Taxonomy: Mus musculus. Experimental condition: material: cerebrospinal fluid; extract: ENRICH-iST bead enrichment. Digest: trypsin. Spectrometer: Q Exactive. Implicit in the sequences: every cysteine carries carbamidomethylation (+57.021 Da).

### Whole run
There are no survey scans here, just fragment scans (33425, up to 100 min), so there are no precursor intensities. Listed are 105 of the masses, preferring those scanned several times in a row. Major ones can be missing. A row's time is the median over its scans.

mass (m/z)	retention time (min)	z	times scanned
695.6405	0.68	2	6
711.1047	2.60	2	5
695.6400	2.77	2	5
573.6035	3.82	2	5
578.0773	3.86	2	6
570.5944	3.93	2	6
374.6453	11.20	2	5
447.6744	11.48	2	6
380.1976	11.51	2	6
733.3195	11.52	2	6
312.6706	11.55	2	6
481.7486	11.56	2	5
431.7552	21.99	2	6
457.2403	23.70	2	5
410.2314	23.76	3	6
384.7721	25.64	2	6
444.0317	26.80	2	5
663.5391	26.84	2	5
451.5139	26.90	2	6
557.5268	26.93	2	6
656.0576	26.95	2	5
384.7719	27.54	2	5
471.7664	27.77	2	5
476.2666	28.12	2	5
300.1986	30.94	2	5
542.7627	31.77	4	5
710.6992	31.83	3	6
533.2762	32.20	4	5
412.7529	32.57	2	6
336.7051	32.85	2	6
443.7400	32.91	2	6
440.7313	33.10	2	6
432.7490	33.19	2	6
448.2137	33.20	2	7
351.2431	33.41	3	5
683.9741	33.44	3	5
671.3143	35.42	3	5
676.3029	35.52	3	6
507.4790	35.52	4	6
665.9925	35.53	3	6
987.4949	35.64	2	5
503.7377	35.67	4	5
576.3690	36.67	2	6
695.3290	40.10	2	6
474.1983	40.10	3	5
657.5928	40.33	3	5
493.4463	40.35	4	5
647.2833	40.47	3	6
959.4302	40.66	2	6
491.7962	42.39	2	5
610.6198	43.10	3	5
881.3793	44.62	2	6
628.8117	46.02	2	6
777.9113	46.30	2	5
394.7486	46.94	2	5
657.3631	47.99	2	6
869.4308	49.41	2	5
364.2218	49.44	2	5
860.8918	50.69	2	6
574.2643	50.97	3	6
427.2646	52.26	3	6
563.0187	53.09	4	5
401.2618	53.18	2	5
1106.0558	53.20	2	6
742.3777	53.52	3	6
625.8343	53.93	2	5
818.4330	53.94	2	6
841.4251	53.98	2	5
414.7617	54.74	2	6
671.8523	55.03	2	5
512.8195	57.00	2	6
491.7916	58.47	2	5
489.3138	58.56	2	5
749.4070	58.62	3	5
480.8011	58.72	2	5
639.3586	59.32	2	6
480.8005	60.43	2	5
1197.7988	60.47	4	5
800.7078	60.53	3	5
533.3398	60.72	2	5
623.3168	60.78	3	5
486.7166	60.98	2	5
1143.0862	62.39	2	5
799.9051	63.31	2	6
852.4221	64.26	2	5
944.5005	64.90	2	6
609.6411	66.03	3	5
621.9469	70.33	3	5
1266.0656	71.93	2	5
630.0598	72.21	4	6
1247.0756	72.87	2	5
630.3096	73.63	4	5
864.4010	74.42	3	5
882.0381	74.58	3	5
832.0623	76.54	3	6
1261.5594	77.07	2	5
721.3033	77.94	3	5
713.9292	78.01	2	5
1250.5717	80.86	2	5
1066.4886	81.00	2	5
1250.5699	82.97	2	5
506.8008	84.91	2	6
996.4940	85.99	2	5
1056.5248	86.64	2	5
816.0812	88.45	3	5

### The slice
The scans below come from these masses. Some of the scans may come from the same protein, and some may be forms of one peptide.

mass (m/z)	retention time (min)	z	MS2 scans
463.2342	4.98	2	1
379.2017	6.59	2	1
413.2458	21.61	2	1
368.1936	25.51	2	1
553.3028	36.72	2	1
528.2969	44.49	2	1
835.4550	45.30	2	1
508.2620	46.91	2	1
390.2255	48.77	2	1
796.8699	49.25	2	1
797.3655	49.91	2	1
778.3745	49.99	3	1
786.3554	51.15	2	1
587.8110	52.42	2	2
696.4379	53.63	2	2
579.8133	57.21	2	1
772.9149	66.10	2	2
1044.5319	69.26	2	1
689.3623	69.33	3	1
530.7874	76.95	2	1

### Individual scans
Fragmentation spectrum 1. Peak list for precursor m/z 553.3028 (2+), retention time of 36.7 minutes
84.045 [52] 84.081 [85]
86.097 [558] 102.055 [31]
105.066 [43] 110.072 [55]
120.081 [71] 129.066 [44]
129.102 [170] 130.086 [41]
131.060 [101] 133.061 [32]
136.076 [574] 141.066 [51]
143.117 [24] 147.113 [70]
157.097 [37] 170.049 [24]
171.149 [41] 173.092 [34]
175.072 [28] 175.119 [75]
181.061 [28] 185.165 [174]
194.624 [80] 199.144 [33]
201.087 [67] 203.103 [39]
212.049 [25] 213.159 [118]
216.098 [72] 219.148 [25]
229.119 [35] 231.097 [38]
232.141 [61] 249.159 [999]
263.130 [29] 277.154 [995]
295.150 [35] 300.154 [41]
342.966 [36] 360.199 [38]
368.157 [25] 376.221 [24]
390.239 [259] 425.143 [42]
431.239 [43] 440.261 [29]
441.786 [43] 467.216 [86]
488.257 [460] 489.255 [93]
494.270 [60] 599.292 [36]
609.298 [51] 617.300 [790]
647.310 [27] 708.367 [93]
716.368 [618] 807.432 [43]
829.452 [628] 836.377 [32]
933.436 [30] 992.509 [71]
Top hit: LYLVEGAQGR
Posterior probability: 99%
Next best: none in contention
Marked peaks: 84.045 Imm-E-H2O; 86.097 Imm-L/I; 102.055 Imm-E; 129.066 internal GA; 136.076 Imm-Y; 175.119 y1; 185.165 internal LV-CO; 213.159 internal LV; 229.119 internal VE; 232.141 y2; 249.159 a2; 277.154 b2; 360.199 y3; 376.221 internal YLV; 390.239 b3; 431.239 y4; 488.257 y5; 599.292 y6-H2O; 617.300 y6; 716.368 y7; 829.452 y8; 992.509 y9

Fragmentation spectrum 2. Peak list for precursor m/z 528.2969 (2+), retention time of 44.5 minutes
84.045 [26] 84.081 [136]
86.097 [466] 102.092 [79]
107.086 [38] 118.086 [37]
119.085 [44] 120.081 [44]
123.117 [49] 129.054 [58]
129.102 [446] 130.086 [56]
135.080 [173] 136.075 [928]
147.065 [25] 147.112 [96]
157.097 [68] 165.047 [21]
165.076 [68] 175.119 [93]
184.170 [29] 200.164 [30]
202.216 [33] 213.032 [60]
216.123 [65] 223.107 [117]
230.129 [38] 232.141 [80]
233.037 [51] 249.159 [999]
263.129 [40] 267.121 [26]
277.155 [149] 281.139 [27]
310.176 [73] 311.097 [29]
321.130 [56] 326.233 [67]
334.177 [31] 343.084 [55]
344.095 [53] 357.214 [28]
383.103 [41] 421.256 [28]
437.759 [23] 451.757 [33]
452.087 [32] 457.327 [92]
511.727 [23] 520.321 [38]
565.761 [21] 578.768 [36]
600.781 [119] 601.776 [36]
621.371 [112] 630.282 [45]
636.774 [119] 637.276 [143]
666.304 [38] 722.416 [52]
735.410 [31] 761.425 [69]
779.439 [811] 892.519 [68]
Top hit: YIGTTVFVR
Posterior probability: 99%
Next best: none in contention
Marked peaks: 86.097 Imm-L/I; 120.081 Imm-F; 136.075 Imm-Y; 175.119 y1; 249.159 a2; 277.155 b2; 334.177 b3; 421.256 y3; 437.759 y8-H2O^2+; 520.321 y4; 621.371 y5; 722.416 y6; 761.425 y7-H2O; 779.439 y7; 892.519 y8

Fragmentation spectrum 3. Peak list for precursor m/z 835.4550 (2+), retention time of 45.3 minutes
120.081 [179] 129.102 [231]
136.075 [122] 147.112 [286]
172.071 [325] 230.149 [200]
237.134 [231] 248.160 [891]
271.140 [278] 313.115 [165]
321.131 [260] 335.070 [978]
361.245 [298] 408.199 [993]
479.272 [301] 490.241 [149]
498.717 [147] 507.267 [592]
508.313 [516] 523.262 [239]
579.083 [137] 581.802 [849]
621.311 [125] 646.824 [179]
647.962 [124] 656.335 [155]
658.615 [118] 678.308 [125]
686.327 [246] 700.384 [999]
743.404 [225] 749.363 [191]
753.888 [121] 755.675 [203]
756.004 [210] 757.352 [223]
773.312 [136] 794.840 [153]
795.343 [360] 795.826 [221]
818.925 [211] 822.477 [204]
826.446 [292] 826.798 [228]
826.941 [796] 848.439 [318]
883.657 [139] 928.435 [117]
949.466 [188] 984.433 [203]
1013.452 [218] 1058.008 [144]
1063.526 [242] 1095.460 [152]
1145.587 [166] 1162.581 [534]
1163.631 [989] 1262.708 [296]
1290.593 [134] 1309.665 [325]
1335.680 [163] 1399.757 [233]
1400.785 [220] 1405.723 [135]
Top hit: NGVHVNQVTNVFITK
Posterior probability: 99%
Next best: none in contention
Marked peaks: 120.081 Imm-F; 129.102 y1-H2O; 147.112 y1; 172.071 b2; 230.149 y2-H2O; 237.134 internal VH; 248.160 y2; 271.140 b3; 361.245 y3; 408.199 b4; 479.272 a5; 490.241 b5-NH3; 507.267 b5; 508.313 y4; 523.262 b10-H2O^2+; 581.802 b11^2+; 621.311 b6; 646.824 b12-NH3^2+; 700.384 y12^2+; 749.363 b7; 753.888 b14-NH3^2+; 822.477 y7; 826.446 precursor-H2O^2+; 826.941 precursor-NH3^2+; 848.439 b8; 1063.526 b10; 1145.587 b11-NH3; 1162.581 b11; 1163.631 y10; 1262.708 y11; 1309.665 b12; 1399.757 y12; 1405.723 b13-NH3

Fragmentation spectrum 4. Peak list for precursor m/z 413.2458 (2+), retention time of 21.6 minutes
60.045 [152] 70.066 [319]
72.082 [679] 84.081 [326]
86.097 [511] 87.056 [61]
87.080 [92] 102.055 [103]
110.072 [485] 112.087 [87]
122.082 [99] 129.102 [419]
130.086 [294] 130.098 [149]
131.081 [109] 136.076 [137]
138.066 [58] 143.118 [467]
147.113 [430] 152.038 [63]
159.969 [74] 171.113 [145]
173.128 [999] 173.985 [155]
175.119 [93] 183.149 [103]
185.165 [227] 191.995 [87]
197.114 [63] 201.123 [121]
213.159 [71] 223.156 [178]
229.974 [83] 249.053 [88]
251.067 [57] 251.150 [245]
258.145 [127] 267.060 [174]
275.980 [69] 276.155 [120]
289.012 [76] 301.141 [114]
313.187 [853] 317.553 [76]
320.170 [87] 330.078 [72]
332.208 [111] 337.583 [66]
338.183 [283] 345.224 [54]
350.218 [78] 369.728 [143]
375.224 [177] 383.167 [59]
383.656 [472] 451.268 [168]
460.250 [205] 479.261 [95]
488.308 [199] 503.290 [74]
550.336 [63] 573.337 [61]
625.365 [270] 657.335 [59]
Top hit: SLHIVEK
Posterior probability: 99%
Next best: none in contention
Marked peaks: 60.045 a1; 72.082 Imm-V; 84.081 Imm-K-NH3; 86.097 Imm-L/I; 102.055 Imm-E; 110.072 Imm-H; 129.102 y1-H2O; 130.086 y1-NH3; 147.113 y1; 173.128 a2; 185.165 internal IV-CO; 201.123 b2; 213.159 internal IV; 223.156 internal LH-CO; 251.150 internal LH; 258.145 y2-H2O; 276.155 y2; 313.187 y5^2+; 320.170 b3-H2O; 338.183 b3; 350.218 internal HIV; 369.728 y6^2+; 375.224 y3; 451.268 b4; 479.261 internal HIVE; 488.308 y4; 550.336 b5; 625.365 y5

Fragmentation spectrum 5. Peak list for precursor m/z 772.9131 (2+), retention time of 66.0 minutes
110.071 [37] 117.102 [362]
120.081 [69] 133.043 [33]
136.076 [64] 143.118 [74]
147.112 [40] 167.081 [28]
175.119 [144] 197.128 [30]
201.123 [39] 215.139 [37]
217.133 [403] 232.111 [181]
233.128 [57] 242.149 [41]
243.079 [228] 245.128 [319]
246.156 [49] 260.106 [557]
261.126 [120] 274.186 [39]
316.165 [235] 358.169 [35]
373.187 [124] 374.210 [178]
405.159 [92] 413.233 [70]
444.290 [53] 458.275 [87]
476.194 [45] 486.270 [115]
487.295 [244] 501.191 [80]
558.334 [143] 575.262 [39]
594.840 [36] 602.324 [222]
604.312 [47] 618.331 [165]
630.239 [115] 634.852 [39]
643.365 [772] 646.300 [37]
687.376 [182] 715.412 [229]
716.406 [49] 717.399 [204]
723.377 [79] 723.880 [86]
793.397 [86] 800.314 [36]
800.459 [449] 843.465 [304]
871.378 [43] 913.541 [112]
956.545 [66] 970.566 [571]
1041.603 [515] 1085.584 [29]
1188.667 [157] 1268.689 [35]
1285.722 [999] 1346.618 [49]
Top hit: VCPFAGILENGIVR
Posterior probability: 99%
Next best: none in contention
Marked peaks: 120.081 Imm-F; 133.043 Imm-C(cam); 175.119 y1; 217.133 internal PF-CO; 232.111 a2; 242.149 internal AGI; 245.128 internal PF; 260.106 b2; 274.186 y2; 316.165 internal PFA; 373.187 internal PFAG; 405.159 internal CPF; 444.290 y4; 476.194 internal CPFA; 486.270 internal PFAGI; 558.334 y5; 575.262 b5; 594.840 y11^2+; 634.852 y12-NH3^2+; 643.365 y12^2+; 687.376 y6; 723.377 y13^2+; 723.880 y13^2+ 13C; 800.459 y7; 913.541 y8; 970.566 y9; 1041.603 y10; 1188.667 y11; 1268.689 y12-NH3; 1285.722 y12

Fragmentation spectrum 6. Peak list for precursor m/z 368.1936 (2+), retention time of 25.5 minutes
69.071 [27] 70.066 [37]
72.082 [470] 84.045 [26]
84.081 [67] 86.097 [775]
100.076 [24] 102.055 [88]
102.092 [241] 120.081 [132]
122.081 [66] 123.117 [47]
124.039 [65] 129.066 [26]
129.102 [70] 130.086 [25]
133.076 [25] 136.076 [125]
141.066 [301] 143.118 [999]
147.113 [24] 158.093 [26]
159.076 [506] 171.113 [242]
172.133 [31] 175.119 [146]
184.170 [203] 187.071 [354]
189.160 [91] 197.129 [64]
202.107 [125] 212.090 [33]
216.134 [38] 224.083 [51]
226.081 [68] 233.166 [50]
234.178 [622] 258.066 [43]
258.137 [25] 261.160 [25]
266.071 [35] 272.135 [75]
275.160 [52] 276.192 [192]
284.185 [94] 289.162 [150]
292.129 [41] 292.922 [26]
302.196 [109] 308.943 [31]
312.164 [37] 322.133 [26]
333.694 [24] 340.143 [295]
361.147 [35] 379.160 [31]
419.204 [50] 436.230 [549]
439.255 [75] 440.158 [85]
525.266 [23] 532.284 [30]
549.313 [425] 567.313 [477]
Top hit: unassigned

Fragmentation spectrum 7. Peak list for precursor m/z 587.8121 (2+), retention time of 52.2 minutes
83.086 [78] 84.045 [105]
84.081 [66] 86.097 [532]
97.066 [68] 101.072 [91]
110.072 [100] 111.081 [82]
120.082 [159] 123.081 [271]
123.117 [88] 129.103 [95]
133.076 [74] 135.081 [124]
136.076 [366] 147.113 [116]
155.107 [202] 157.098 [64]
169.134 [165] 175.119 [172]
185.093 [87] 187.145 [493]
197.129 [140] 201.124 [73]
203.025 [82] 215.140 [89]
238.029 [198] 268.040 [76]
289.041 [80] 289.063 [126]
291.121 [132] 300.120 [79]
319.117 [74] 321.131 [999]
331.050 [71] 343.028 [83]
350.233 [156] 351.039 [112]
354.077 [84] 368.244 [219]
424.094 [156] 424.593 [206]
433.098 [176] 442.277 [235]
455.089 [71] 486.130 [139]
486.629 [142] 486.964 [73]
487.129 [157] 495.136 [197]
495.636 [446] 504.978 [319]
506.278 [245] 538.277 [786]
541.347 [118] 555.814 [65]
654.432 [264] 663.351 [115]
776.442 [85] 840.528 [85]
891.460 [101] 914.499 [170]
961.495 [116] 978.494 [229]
Top hit: VPSDLDM[+15.9949]LLR
Posterior probability: 99%
Next best: none in contention
Marked peaks: 86.097 Imm-L/I; 169.134 a2; 175.119 y1; 197.129 b2; 300.120 internal PSD; 506.278 y9-CH4SO^2+; 538.277 y9^2+; 555.814 precursor-CH4SO^2+; 663.351 y5; 776.442 y6; 891.460 y7; 914.499 y8-CH4SO; 978.494 y8

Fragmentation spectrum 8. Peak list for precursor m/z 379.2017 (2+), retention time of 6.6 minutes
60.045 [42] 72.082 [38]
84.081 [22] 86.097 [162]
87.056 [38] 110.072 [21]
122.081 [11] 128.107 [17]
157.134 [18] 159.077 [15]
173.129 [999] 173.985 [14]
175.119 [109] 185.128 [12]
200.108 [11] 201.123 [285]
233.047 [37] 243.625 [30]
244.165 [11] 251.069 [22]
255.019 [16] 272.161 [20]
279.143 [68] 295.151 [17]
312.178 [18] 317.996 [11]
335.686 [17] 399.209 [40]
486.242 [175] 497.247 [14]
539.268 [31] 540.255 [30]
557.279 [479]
Top hit: SLASSHR
Posterior probability: 99%
Next best: none in contention
Marked peaks: 60.045 a1; 86.097 Imm-L/I; 110.072 Imm-H; 157.134 internal LA-CO; 159.077 internal AS; 173.129 a2; 175.119 y1; 185.128 internal LA; 201.123 b2; 243.625 y4^2+; 244.165 a3; 272.161 b3; 279.143 y5^2+; 295.151 y2-NH3; 312.178 y2; 335.686 y6^2+; 399.209 y3; 486.242 y4; 539.268 y5-H2O; 540.255 y5-NH3; 557.279 y5

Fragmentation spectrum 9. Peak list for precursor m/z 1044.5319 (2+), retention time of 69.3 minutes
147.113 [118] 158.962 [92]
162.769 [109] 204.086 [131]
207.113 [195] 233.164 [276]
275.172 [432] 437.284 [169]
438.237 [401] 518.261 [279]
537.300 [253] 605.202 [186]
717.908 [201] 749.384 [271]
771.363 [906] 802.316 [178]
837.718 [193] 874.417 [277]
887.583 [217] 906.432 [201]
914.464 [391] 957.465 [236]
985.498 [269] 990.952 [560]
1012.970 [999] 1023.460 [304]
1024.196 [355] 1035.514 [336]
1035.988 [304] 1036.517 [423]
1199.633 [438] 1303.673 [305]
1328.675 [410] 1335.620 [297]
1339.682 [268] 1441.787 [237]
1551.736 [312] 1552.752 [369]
Top hit: FLEQELETITIPDVYGAK with a sodium ion in place of a proton (+21.982 Da); the site is not settled
Posterior probability: 90%
Next best: none in contention
Marked peaks: 147.113 y1; 233.164 a2; 275.172 y3; 438.237 y4; 518.261 b4; 537.300 y5; 771.363 y7; 914.464 y16^2+; 985.498 y9; 1035.514 precursor-H2O^2+; 1199.633 y11; 1328.675 y12; 1551.736 b13; 1552.752 b13 13C

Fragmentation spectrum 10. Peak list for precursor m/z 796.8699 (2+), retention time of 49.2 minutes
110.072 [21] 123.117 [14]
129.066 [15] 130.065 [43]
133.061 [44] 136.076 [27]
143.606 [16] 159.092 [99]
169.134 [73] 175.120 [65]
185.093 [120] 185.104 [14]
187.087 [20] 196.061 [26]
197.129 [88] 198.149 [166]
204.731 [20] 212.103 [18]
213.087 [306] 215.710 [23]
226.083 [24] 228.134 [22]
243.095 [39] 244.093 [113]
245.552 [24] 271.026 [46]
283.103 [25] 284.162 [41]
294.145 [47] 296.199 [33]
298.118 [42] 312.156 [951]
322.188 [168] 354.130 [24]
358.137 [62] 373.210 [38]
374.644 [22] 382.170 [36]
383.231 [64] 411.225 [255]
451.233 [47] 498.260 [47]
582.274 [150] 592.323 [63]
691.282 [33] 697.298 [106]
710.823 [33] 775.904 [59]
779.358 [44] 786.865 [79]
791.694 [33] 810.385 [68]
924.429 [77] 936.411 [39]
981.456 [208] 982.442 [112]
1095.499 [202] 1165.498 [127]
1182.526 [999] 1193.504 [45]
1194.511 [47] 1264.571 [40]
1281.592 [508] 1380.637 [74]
Top hit: DPVVSNGNLDMEFR
Posterior probability: 99%
Next best: none in contention
Marked peaks: 169.134 internal PV-CO; 175.120 y1; 185.093 a2; 197.129 internal PV; 213.087 b2; 228.134 internal NL; 284.162 a3; 294.145 b3-H2O; 296.199 internal PVV; 312.156 b3; 322.188 y2; 383.231 a4; 411.225 b4; 451.233 y3; 498.260 b5; 582.274 y4; 697.298 y5; 810.385 y6; 924.429 y7; 981.456 y8; 1095.499 y9; 1165.498 y10-NH3; 1182.526 y10; 1264.571 y11-NH3; 1281.592 y11

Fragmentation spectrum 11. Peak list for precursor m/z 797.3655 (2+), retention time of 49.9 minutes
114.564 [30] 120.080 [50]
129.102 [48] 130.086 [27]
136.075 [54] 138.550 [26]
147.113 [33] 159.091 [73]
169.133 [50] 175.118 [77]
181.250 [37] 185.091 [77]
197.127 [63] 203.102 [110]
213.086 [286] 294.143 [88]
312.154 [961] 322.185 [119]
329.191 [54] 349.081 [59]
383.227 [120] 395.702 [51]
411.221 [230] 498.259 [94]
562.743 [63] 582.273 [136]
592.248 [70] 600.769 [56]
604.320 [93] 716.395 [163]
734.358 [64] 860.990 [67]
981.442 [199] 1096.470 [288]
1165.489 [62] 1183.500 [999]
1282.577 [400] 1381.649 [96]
Compared with scan 10, this peptide measures about 0.99 Da heavier. Recurring here: that scan's b2, b3, b4, b5, y1, y2, y4 and y8. Shifted by that mass: that scan's y9 to 1096.470, y10 to 1183.500, y11 to 1282.577.
Top hit: DPVVSN[+0.9840]GNLDMEFR
Posterior probability: 99%
Next best: none in contention
Marked peaks: 120.080 Imm-F; 169.133 internal PV-CO; 175.118 y1; 185.091 a2; 197.127 internal PV; 213.086 b2; 294.143 b3-H2O; 312.154 b3; 322.185 y2; 383.227 a4; 411.221 b4; 498.259 b5; 582.273 y4; 592.248 y10^2+; 981.442 y8; 1096.470 y9; 1165.489 y10-H2O; 1183.500 y10; 1282.577 y11; 1381.649 y12

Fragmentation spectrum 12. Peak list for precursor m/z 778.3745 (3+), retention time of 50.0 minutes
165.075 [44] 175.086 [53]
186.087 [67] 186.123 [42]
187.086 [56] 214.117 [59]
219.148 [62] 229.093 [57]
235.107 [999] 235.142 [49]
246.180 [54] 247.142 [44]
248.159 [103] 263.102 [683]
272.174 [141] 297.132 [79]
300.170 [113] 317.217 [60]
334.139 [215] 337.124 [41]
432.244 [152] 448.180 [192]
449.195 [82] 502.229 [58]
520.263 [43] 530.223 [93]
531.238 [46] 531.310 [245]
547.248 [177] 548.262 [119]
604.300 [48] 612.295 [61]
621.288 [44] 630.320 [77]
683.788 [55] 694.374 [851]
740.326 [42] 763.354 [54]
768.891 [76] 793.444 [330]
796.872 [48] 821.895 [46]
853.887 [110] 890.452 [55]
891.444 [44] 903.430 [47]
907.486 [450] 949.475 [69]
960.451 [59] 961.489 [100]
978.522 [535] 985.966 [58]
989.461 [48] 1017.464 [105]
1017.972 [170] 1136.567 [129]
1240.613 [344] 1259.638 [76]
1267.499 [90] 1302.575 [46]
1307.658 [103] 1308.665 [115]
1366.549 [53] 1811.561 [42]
Top hit: LWNNVNLIVTSDHGM[+15.9949]TQCSK
Posterior probability: 90%
Next best: none in contention
Marked peaks: 272.174 a2; 300.170 b2; 683.788 y12^2+; 740.326 y13^2+; 796.872 y14^2+; 821.895 y15-CH4SO^2+; 853.887 y15^2+; 903.430 y16^2+; 960.451 y17^2+; 1017.464 y18^2+; 1017.972 y18^2+ 13C; 1267.499 y11; 1302.575 y12-CH4SO; 1366.549 y12

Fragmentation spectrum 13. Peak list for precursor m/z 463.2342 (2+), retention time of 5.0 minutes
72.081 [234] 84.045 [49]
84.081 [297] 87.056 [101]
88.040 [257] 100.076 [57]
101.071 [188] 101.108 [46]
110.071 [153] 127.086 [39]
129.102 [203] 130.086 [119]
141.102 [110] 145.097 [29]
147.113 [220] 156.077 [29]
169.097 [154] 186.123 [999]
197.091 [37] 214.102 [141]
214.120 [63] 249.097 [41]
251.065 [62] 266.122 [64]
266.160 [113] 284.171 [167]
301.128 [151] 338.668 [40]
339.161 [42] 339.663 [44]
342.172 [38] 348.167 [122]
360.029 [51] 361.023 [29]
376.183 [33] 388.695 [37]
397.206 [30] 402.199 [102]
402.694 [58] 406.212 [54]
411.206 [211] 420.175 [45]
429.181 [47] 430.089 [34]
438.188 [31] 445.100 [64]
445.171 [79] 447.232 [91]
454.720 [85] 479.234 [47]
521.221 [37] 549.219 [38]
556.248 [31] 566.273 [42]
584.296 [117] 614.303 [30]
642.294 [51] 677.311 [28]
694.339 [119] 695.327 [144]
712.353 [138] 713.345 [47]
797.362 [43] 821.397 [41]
Top hit: NVQHYHK
Posterior probability: 99%
Next best: none in contention
Marked peaks: 72.081 Imm-V; 84.045 Imm-Q-NH3; 84.081 Imm-K-NH3; 87.056 a1; 101.071 Imm-Q; 101.108 Imm-K; 110.071 Imm-H; 129.102 y1-H2O; 130.086 y1-NH3; 147.113 y1; 186.123 a2; 197.091 b2-NH3; 214.120 b2; 266.122 internal QH; 266.160 y2-H2O; 284.171 y2; 301.128 internal HY; 342.172 b3; 348.167 y5-NH3^2+; 406.212 y6^2+; 438.188 internal HYH; 447.232 y3; 454.720 precursor-NH3^2+; 479.234 b4; 584.296 y4; 614.303 a5; 642.294 b5; 695.327 y5-NH3; 712.353 y5

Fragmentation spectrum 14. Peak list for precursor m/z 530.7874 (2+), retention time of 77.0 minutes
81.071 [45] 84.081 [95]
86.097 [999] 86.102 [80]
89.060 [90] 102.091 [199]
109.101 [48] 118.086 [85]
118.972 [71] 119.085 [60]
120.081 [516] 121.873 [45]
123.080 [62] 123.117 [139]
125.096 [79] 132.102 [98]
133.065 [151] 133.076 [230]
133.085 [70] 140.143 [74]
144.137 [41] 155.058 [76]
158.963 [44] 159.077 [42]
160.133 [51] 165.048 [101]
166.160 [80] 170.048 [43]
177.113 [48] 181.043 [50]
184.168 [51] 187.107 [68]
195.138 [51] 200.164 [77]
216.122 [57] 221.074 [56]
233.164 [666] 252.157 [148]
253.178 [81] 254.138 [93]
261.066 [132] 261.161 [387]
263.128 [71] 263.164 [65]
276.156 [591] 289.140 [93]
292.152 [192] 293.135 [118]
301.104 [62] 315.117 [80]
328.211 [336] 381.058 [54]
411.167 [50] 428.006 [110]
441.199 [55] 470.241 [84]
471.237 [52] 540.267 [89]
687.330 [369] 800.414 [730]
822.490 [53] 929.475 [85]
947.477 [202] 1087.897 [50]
Top hit: LFIFVSAEL, carrying a sodium ion in place of a proton (+21.982 Da) at an undetermined site
Posterior probability: 90%
Next best: none in contention
Marked peaks: 86.097 Imm-L/I; 120.081 Imm-F; 132.102 y1; 159.077 internal SA; 187.107 internal VS; 233.164 a2; 261.161 b2; 441.199 y4; 540.267 y5; 687.330 y6; 800.414 y7; 929.475 b8; 947.477 y8

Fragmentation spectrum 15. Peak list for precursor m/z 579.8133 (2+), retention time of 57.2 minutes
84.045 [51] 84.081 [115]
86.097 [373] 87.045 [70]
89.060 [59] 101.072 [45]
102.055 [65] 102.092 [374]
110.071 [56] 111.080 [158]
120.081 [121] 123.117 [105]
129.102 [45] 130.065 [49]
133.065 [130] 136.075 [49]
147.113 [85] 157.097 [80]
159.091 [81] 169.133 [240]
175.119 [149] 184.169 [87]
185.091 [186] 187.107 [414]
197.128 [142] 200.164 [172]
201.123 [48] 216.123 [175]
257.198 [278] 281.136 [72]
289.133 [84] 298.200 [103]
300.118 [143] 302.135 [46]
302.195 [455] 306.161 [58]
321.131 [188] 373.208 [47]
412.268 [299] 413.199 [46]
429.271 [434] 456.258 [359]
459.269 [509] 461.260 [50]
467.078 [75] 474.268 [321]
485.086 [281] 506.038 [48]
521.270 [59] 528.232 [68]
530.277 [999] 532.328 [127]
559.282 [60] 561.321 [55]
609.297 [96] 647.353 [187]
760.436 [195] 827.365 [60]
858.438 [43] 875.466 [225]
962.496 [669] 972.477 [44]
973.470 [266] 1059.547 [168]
Relative to scan 7, the neutral mass is about 16.00 Da lighter. Recurring here: that scan's b2 and y1. Shifted by that mass, divided by the ion's charge: that scan's y5 to 647.353, y6 to 760.436, y7 to 875.466, y8 to 962.496, y9^2+ to 530.277.
Top hit: VPSDLDMLLR
Posterior probability: 99%
Next best: none in contention
Marked peaks: 86.097 Imm-L/I; 169.133 a2; 175.119 y1; 197.128 b2; 300.118 internal PSD; 413.199 internal PSDL; 521.270 y9-H2O^2+; 528.232 internal PSDLD; 530.277 y9^2+; 532.328 y4; 647.353 y5; 760.436 y6; 858.438 y7-NH3; 875.466 y7; 962.496 y8; 1059.547 y9

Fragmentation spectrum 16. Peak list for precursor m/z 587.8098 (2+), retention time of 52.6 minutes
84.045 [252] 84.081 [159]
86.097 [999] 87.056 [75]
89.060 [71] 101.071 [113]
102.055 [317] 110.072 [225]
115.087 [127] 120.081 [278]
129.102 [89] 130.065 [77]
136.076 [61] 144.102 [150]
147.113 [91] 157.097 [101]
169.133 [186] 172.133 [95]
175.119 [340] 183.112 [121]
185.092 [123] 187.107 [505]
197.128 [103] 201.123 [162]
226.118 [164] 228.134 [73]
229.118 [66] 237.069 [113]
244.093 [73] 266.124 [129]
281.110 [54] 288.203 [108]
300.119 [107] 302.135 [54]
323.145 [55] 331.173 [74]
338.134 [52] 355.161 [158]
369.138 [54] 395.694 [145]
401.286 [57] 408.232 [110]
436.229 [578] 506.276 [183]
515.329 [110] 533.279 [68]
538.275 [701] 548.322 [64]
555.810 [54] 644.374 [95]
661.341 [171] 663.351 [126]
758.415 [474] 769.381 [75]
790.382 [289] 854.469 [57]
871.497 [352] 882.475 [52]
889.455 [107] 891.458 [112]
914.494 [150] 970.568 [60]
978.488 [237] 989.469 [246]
The same precursor as scan 7 and at about the same time. Shared peaks include that scan's b2, y1, y5, y7, y8 and y9^2+.
Top hit: VPSDLDM[+15.9949]LLR
Posterior probability: 99%
Next best: none in contention
Marked peaks: 86.097 Imm-L/I; 169.133 a2; 175.119 y1; 197.128 b2; 288.203 y2; 300.119 internal PSD; 401.286 y3; 506.276 y9-CH4SO^2+; 538.275 y9^2+; 548.322 y4; 555.810 precursor-CH4SO^2+; 663.351 y5; 758.415 y6-H2O; 891.458 y7; 914.494 y8-CH4SO; 978.488 y8
Likely co-fragmented peptide: HQGLPQEVLNENLLR, 3+, precursor 587.32. Ions: 266.124 b2; 323.145 b3; 436.229 b4; 515.329 y4; 533.279 b5; 644.374 y5; 661.341 b6; 790.382 b7; 871.497 y7; 889.455 b8; 970.568 y8

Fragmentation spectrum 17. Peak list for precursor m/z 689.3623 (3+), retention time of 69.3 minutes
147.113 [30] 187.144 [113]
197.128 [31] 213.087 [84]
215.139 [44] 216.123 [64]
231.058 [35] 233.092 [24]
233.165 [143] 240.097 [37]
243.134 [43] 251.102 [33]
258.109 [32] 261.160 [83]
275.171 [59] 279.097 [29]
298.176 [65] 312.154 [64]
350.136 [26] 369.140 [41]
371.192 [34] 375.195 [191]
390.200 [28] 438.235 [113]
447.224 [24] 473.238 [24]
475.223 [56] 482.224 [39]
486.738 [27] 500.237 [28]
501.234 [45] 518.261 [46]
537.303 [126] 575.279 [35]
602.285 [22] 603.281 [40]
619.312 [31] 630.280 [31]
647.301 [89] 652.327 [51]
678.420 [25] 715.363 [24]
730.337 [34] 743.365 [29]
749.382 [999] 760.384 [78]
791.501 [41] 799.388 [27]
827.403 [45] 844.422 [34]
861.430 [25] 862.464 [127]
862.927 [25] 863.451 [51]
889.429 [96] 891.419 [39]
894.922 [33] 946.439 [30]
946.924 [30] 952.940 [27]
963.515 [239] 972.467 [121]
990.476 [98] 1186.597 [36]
Compared with scan 9, the neutral mass is about 21.98 Da lighter. Recurring here: scan 9's b4, y1, y3, y4 and y5. Moved by the same mass: scan 9's y7 to 749.382, y9 to 963.515.
Top hit: FLEQELETITIPDVYGAK
Posterior probability: 99%
Next best: none in contention
Marked peaks: 147.113 y1; 187.144 internal TI-CO; 197.128 internal TI-H2O; 213.087 internal PD; 215.139 internal TI; 233.165 a2; 240.097 internal EQ-H2O; 243.134 internal LE; 258.109 internal EQ; 261.160 b2; 275.171 y3; 312.154 internal PDV; 371.192 internal LEQ; 375.195 y7^2+; 390.200 b3; 438.235 y4; 500.237 internal LEQE; 501.234 b4-NH3; 518.261 b4; 537.303 y5; 603.281 internal PDVYGA; 619.312 a5; 630.280 b5-NH3; 647.301 b5; 652.327 y6; 743.365 b6-NH3; 749.382 y7; 760.384 b6; 861.430 a7; 862.464 y8; 889.429 b7; 963.515 y9; 972.467 b8-H2O; 990.476 b8; 1186.597 b10-H2O

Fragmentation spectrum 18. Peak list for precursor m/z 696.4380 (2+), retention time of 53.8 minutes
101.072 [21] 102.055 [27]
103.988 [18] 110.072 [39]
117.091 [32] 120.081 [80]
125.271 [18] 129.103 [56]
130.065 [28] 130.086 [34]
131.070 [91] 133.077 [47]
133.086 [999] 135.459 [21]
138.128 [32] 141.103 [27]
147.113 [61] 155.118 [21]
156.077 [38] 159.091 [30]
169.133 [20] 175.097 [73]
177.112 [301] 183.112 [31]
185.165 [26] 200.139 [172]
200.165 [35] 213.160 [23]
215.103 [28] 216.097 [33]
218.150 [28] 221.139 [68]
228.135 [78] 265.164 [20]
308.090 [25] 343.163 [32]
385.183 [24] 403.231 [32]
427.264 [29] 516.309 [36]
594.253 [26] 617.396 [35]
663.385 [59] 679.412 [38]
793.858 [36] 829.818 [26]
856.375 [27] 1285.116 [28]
Top hit: not identified

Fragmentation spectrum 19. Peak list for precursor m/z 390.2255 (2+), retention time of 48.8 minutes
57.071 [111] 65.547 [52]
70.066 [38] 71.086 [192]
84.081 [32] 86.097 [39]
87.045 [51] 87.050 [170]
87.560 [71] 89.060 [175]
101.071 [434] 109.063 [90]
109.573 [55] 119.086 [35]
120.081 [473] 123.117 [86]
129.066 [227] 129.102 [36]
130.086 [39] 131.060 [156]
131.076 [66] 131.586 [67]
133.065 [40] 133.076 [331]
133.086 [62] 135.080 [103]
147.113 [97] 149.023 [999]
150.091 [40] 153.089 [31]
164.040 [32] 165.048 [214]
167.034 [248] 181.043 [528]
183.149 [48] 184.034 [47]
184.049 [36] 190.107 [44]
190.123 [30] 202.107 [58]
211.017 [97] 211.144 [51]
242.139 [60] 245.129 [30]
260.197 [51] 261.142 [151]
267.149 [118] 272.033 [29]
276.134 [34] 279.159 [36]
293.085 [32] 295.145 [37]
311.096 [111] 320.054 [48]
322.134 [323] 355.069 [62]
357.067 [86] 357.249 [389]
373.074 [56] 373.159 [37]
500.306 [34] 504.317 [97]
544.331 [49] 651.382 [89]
Top hit: GAFFPLK
Posterior probability: 95%
Next best: none in contention
Marked peaks: 70.066 Imm-P; 84.081 Imm-K-NH3; 86.097 Imm-L/I; 101.071 a2; 120.081 Imm-F; 129.066 b2; 129.102 y1-H2O; 130.086 y1-NH3; 147.113 y1; 260.197 y2; 276.134 b3; 357.249 y3; 504.317 y4; 651.382 y5

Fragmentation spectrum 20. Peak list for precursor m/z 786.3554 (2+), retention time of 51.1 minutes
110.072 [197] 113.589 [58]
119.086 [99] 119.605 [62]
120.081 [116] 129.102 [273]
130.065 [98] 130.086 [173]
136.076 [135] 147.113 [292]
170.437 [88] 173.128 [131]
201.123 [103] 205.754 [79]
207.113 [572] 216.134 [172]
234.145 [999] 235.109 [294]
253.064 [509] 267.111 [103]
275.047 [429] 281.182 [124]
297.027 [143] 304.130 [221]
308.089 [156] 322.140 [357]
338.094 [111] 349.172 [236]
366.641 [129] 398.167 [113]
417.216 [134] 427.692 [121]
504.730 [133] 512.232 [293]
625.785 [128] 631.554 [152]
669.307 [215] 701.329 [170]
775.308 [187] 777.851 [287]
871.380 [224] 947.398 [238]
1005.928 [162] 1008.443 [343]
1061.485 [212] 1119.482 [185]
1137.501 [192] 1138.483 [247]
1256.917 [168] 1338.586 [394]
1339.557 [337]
Top hit: SFSLEHMDIYDSK
Posterior probability: 99%
Next best: none in contention
Marked peaks: 110.072 Imm-H; 120.081 Imm-F; 129.102 y1-H2O; 130.086 y1-NH3; 136.076 Imm-Y; 147.113 y1; 173.128 internal SL-CO; 201.123 internal SL; 207.113 a2; 216.134 y2-H2O; 234.145 y2; 235.109 b2; 267.111 internal EH; 304.130 b3-H2O; 322.140 b3; 349.172 y3; 417.216 b4-H2O; 427.692 y7-NH3^2+; 504.730 y8^2+; 512.232 y4; 625.785 y10^2+; 669.307 y11^2+; 701.329 b6; 777.851 precursor-NH3^2+; 871.380 y7; 947.398 b8; 1008.443 y8; 1119.482 y9-H2O; 1137.501 y9; 1338.586 b11

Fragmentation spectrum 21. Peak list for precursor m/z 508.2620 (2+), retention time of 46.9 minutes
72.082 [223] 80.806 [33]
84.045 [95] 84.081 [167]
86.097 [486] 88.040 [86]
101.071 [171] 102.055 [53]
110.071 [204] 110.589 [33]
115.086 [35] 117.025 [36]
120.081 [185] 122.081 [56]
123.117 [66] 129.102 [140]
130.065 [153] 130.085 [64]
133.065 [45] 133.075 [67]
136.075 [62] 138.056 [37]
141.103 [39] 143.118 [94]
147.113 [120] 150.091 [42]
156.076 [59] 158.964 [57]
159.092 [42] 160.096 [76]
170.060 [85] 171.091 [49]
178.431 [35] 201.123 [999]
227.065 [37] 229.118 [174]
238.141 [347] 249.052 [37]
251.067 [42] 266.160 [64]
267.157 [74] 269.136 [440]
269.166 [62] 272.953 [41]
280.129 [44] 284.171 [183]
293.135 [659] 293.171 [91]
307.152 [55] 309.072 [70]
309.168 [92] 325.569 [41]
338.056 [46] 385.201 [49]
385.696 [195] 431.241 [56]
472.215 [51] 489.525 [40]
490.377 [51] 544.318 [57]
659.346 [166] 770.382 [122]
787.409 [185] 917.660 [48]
Top hit: DLQDLFHK
Posterior probability: 99%
Next best: none in contention
Marked peaks: 84.045 Imm-Q-NH3; 84.081 Imm-K-NH3; 86.097 Imm-L/I; 88.040 a1; 101.071 Imm-Q; 110.071 Imm-H; 120.081 Imm-F; 129.102 y1-H2O; 130.085 y1-NH3; 147.113 y1; 201.123 a2; 229.118 b2; 266.160 y2-H2O; 284.171 y2; 385.201 y6-H2O^2+; 385.696 y6-NH3^2+; 431.241 y3; 544.318 y4; 659.346 y5; 770.382 y6-NH3; 787.409 y6

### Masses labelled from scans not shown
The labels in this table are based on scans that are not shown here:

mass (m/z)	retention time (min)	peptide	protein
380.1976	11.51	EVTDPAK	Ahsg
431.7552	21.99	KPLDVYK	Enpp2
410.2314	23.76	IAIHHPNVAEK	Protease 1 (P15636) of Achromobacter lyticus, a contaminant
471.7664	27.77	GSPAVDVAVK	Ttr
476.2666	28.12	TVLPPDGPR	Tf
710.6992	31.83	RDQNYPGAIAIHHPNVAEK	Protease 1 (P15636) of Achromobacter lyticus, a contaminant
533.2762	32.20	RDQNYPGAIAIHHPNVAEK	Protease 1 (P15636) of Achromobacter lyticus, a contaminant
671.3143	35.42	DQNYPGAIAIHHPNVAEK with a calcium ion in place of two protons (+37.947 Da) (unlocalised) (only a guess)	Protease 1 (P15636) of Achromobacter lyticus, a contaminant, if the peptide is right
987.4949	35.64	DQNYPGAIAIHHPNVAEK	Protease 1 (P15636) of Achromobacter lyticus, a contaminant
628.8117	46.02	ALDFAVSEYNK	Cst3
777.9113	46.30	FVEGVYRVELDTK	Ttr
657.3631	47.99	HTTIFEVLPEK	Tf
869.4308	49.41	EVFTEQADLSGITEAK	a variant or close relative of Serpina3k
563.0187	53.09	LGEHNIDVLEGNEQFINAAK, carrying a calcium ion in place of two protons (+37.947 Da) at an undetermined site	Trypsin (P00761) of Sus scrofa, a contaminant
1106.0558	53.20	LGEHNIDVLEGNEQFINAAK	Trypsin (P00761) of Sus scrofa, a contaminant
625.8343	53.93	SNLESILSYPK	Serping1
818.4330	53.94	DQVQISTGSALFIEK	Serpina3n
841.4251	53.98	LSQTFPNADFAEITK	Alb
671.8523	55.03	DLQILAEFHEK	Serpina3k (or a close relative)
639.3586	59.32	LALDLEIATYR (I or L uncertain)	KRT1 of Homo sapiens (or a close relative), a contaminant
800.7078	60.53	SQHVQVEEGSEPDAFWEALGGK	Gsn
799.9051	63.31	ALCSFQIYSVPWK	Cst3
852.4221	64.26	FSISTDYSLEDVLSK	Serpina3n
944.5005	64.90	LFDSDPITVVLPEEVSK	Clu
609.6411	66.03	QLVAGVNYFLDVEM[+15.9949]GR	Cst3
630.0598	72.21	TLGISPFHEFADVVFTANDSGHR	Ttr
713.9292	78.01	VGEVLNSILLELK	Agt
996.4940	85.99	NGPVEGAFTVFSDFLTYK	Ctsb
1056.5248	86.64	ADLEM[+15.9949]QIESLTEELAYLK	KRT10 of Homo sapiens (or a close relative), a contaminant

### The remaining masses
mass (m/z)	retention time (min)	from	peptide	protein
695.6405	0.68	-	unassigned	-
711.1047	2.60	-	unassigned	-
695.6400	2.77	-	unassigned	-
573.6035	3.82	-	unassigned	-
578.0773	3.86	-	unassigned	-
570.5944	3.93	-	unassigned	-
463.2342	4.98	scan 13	NVQHYHK	Pglyrp1
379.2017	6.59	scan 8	SLASSHR	Clstn3
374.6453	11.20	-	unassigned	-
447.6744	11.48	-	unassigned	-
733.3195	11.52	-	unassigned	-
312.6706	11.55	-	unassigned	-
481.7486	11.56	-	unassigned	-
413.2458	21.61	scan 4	SLHIVEK	Rgmb
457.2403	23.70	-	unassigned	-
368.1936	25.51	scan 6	unassigned	-
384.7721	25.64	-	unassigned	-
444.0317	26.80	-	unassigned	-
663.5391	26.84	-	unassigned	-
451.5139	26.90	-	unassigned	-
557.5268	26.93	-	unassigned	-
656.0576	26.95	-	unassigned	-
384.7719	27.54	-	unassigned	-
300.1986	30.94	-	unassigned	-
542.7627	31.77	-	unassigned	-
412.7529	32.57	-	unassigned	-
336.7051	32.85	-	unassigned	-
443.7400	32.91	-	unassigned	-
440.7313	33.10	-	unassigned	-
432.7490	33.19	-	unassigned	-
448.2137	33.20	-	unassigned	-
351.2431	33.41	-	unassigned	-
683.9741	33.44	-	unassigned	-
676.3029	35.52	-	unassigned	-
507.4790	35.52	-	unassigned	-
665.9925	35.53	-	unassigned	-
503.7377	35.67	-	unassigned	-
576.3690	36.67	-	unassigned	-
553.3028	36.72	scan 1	LYLVEGAQGR	Efnb3
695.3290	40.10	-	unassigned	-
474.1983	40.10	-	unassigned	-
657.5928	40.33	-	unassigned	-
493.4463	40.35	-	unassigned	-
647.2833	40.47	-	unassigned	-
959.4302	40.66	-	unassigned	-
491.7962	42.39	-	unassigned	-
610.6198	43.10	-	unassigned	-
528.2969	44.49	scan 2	YIGTTVFVR	Rgmb
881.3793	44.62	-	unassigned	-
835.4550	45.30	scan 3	NGVHVNQVTNVFITK	Enpp5
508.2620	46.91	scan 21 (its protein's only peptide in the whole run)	DLQDLFHK	Efcab14 (rests on one peptide)
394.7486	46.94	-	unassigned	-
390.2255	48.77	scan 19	GAFFPLK	Pltp
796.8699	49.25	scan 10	DPVVSNGNLDMEFR	Pltp
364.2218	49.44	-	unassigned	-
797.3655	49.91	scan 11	DPVVSN[+0.9840]GNLDMEFR	Pltp
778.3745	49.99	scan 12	LWNNVNLIVTSDHGM[+15.9949]TQCSK	Enpp5
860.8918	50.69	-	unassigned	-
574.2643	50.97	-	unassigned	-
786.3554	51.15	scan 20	SFSLEHMDIYDSK	Enpp5
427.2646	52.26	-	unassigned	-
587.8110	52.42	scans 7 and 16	VPSDLDM[+15.9949]LLR	Pltp
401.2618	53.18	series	probably a PEG-type polymer or detergent, one of a series with steps of C2H4O	-
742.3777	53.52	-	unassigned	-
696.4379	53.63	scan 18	unassigned	-
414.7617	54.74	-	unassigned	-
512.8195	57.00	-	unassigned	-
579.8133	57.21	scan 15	VPSDLDMLLR	Pltp
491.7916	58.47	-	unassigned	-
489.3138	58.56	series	probably a PEG-type polymer or detergent, one of a series with steps of C2H4O	-
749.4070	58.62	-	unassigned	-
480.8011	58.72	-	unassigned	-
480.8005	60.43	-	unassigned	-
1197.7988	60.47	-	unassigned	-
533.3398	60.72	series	probably a PEG-type polymer or detergent, one of a series with steps of C2H4O	-
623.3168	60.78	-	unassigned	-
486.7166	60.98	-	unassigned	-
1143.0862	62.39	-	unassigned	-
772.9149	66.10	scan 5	VCPFAGILENGIVR	Apoh
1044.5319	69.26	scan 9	FLEQELETITIPDVYGAK with a sodium ion in place of a proton (+21.982 Da) (unlocalised)	Pltp
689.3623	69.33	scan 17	FLEQELETITIPDVYGAK	Pltp
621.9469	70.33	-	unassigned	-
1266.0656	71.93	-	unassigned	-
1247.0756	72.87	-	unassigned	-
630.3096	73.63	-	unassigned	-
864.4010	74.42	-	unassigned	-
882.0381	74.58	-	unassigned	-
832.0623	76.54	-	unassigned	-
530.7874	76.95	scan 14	LFIFVSAEL with a sodium ion in place of a proton (+21.982 Da) (unlocalised)	Fbln1
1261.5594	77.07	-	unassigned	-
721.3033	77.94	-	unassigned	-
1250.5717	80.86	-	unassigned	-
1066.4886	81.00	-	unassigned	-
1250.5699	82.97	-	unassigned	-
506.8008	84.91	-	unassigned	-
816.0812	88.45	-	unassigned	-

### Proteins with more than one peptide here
- Scans 2 and 4: 2 peptides of Repulsive guidance molecule B (Rgmb, Q7TQ33). These scans cover residues 260-266 and 278-286 of its 436 residues.
- Scans 3, 12 and 20: 3 peptides of Ectonucleotide pyrophosphatase/phosphodiesterase family member 5 (Enpp5, Q9EQG7). These scans cover residues 57-71, 103-115 and 227-246 of its 477 residues.
- Scans 7, 9, 10, 11, 15, 16, 17 and 19: 4 peptides of Phospholipid transfer protein (Pltp, P55065). These scans cover residues 41-58, 222-242 and 295-304 of its 493 residues.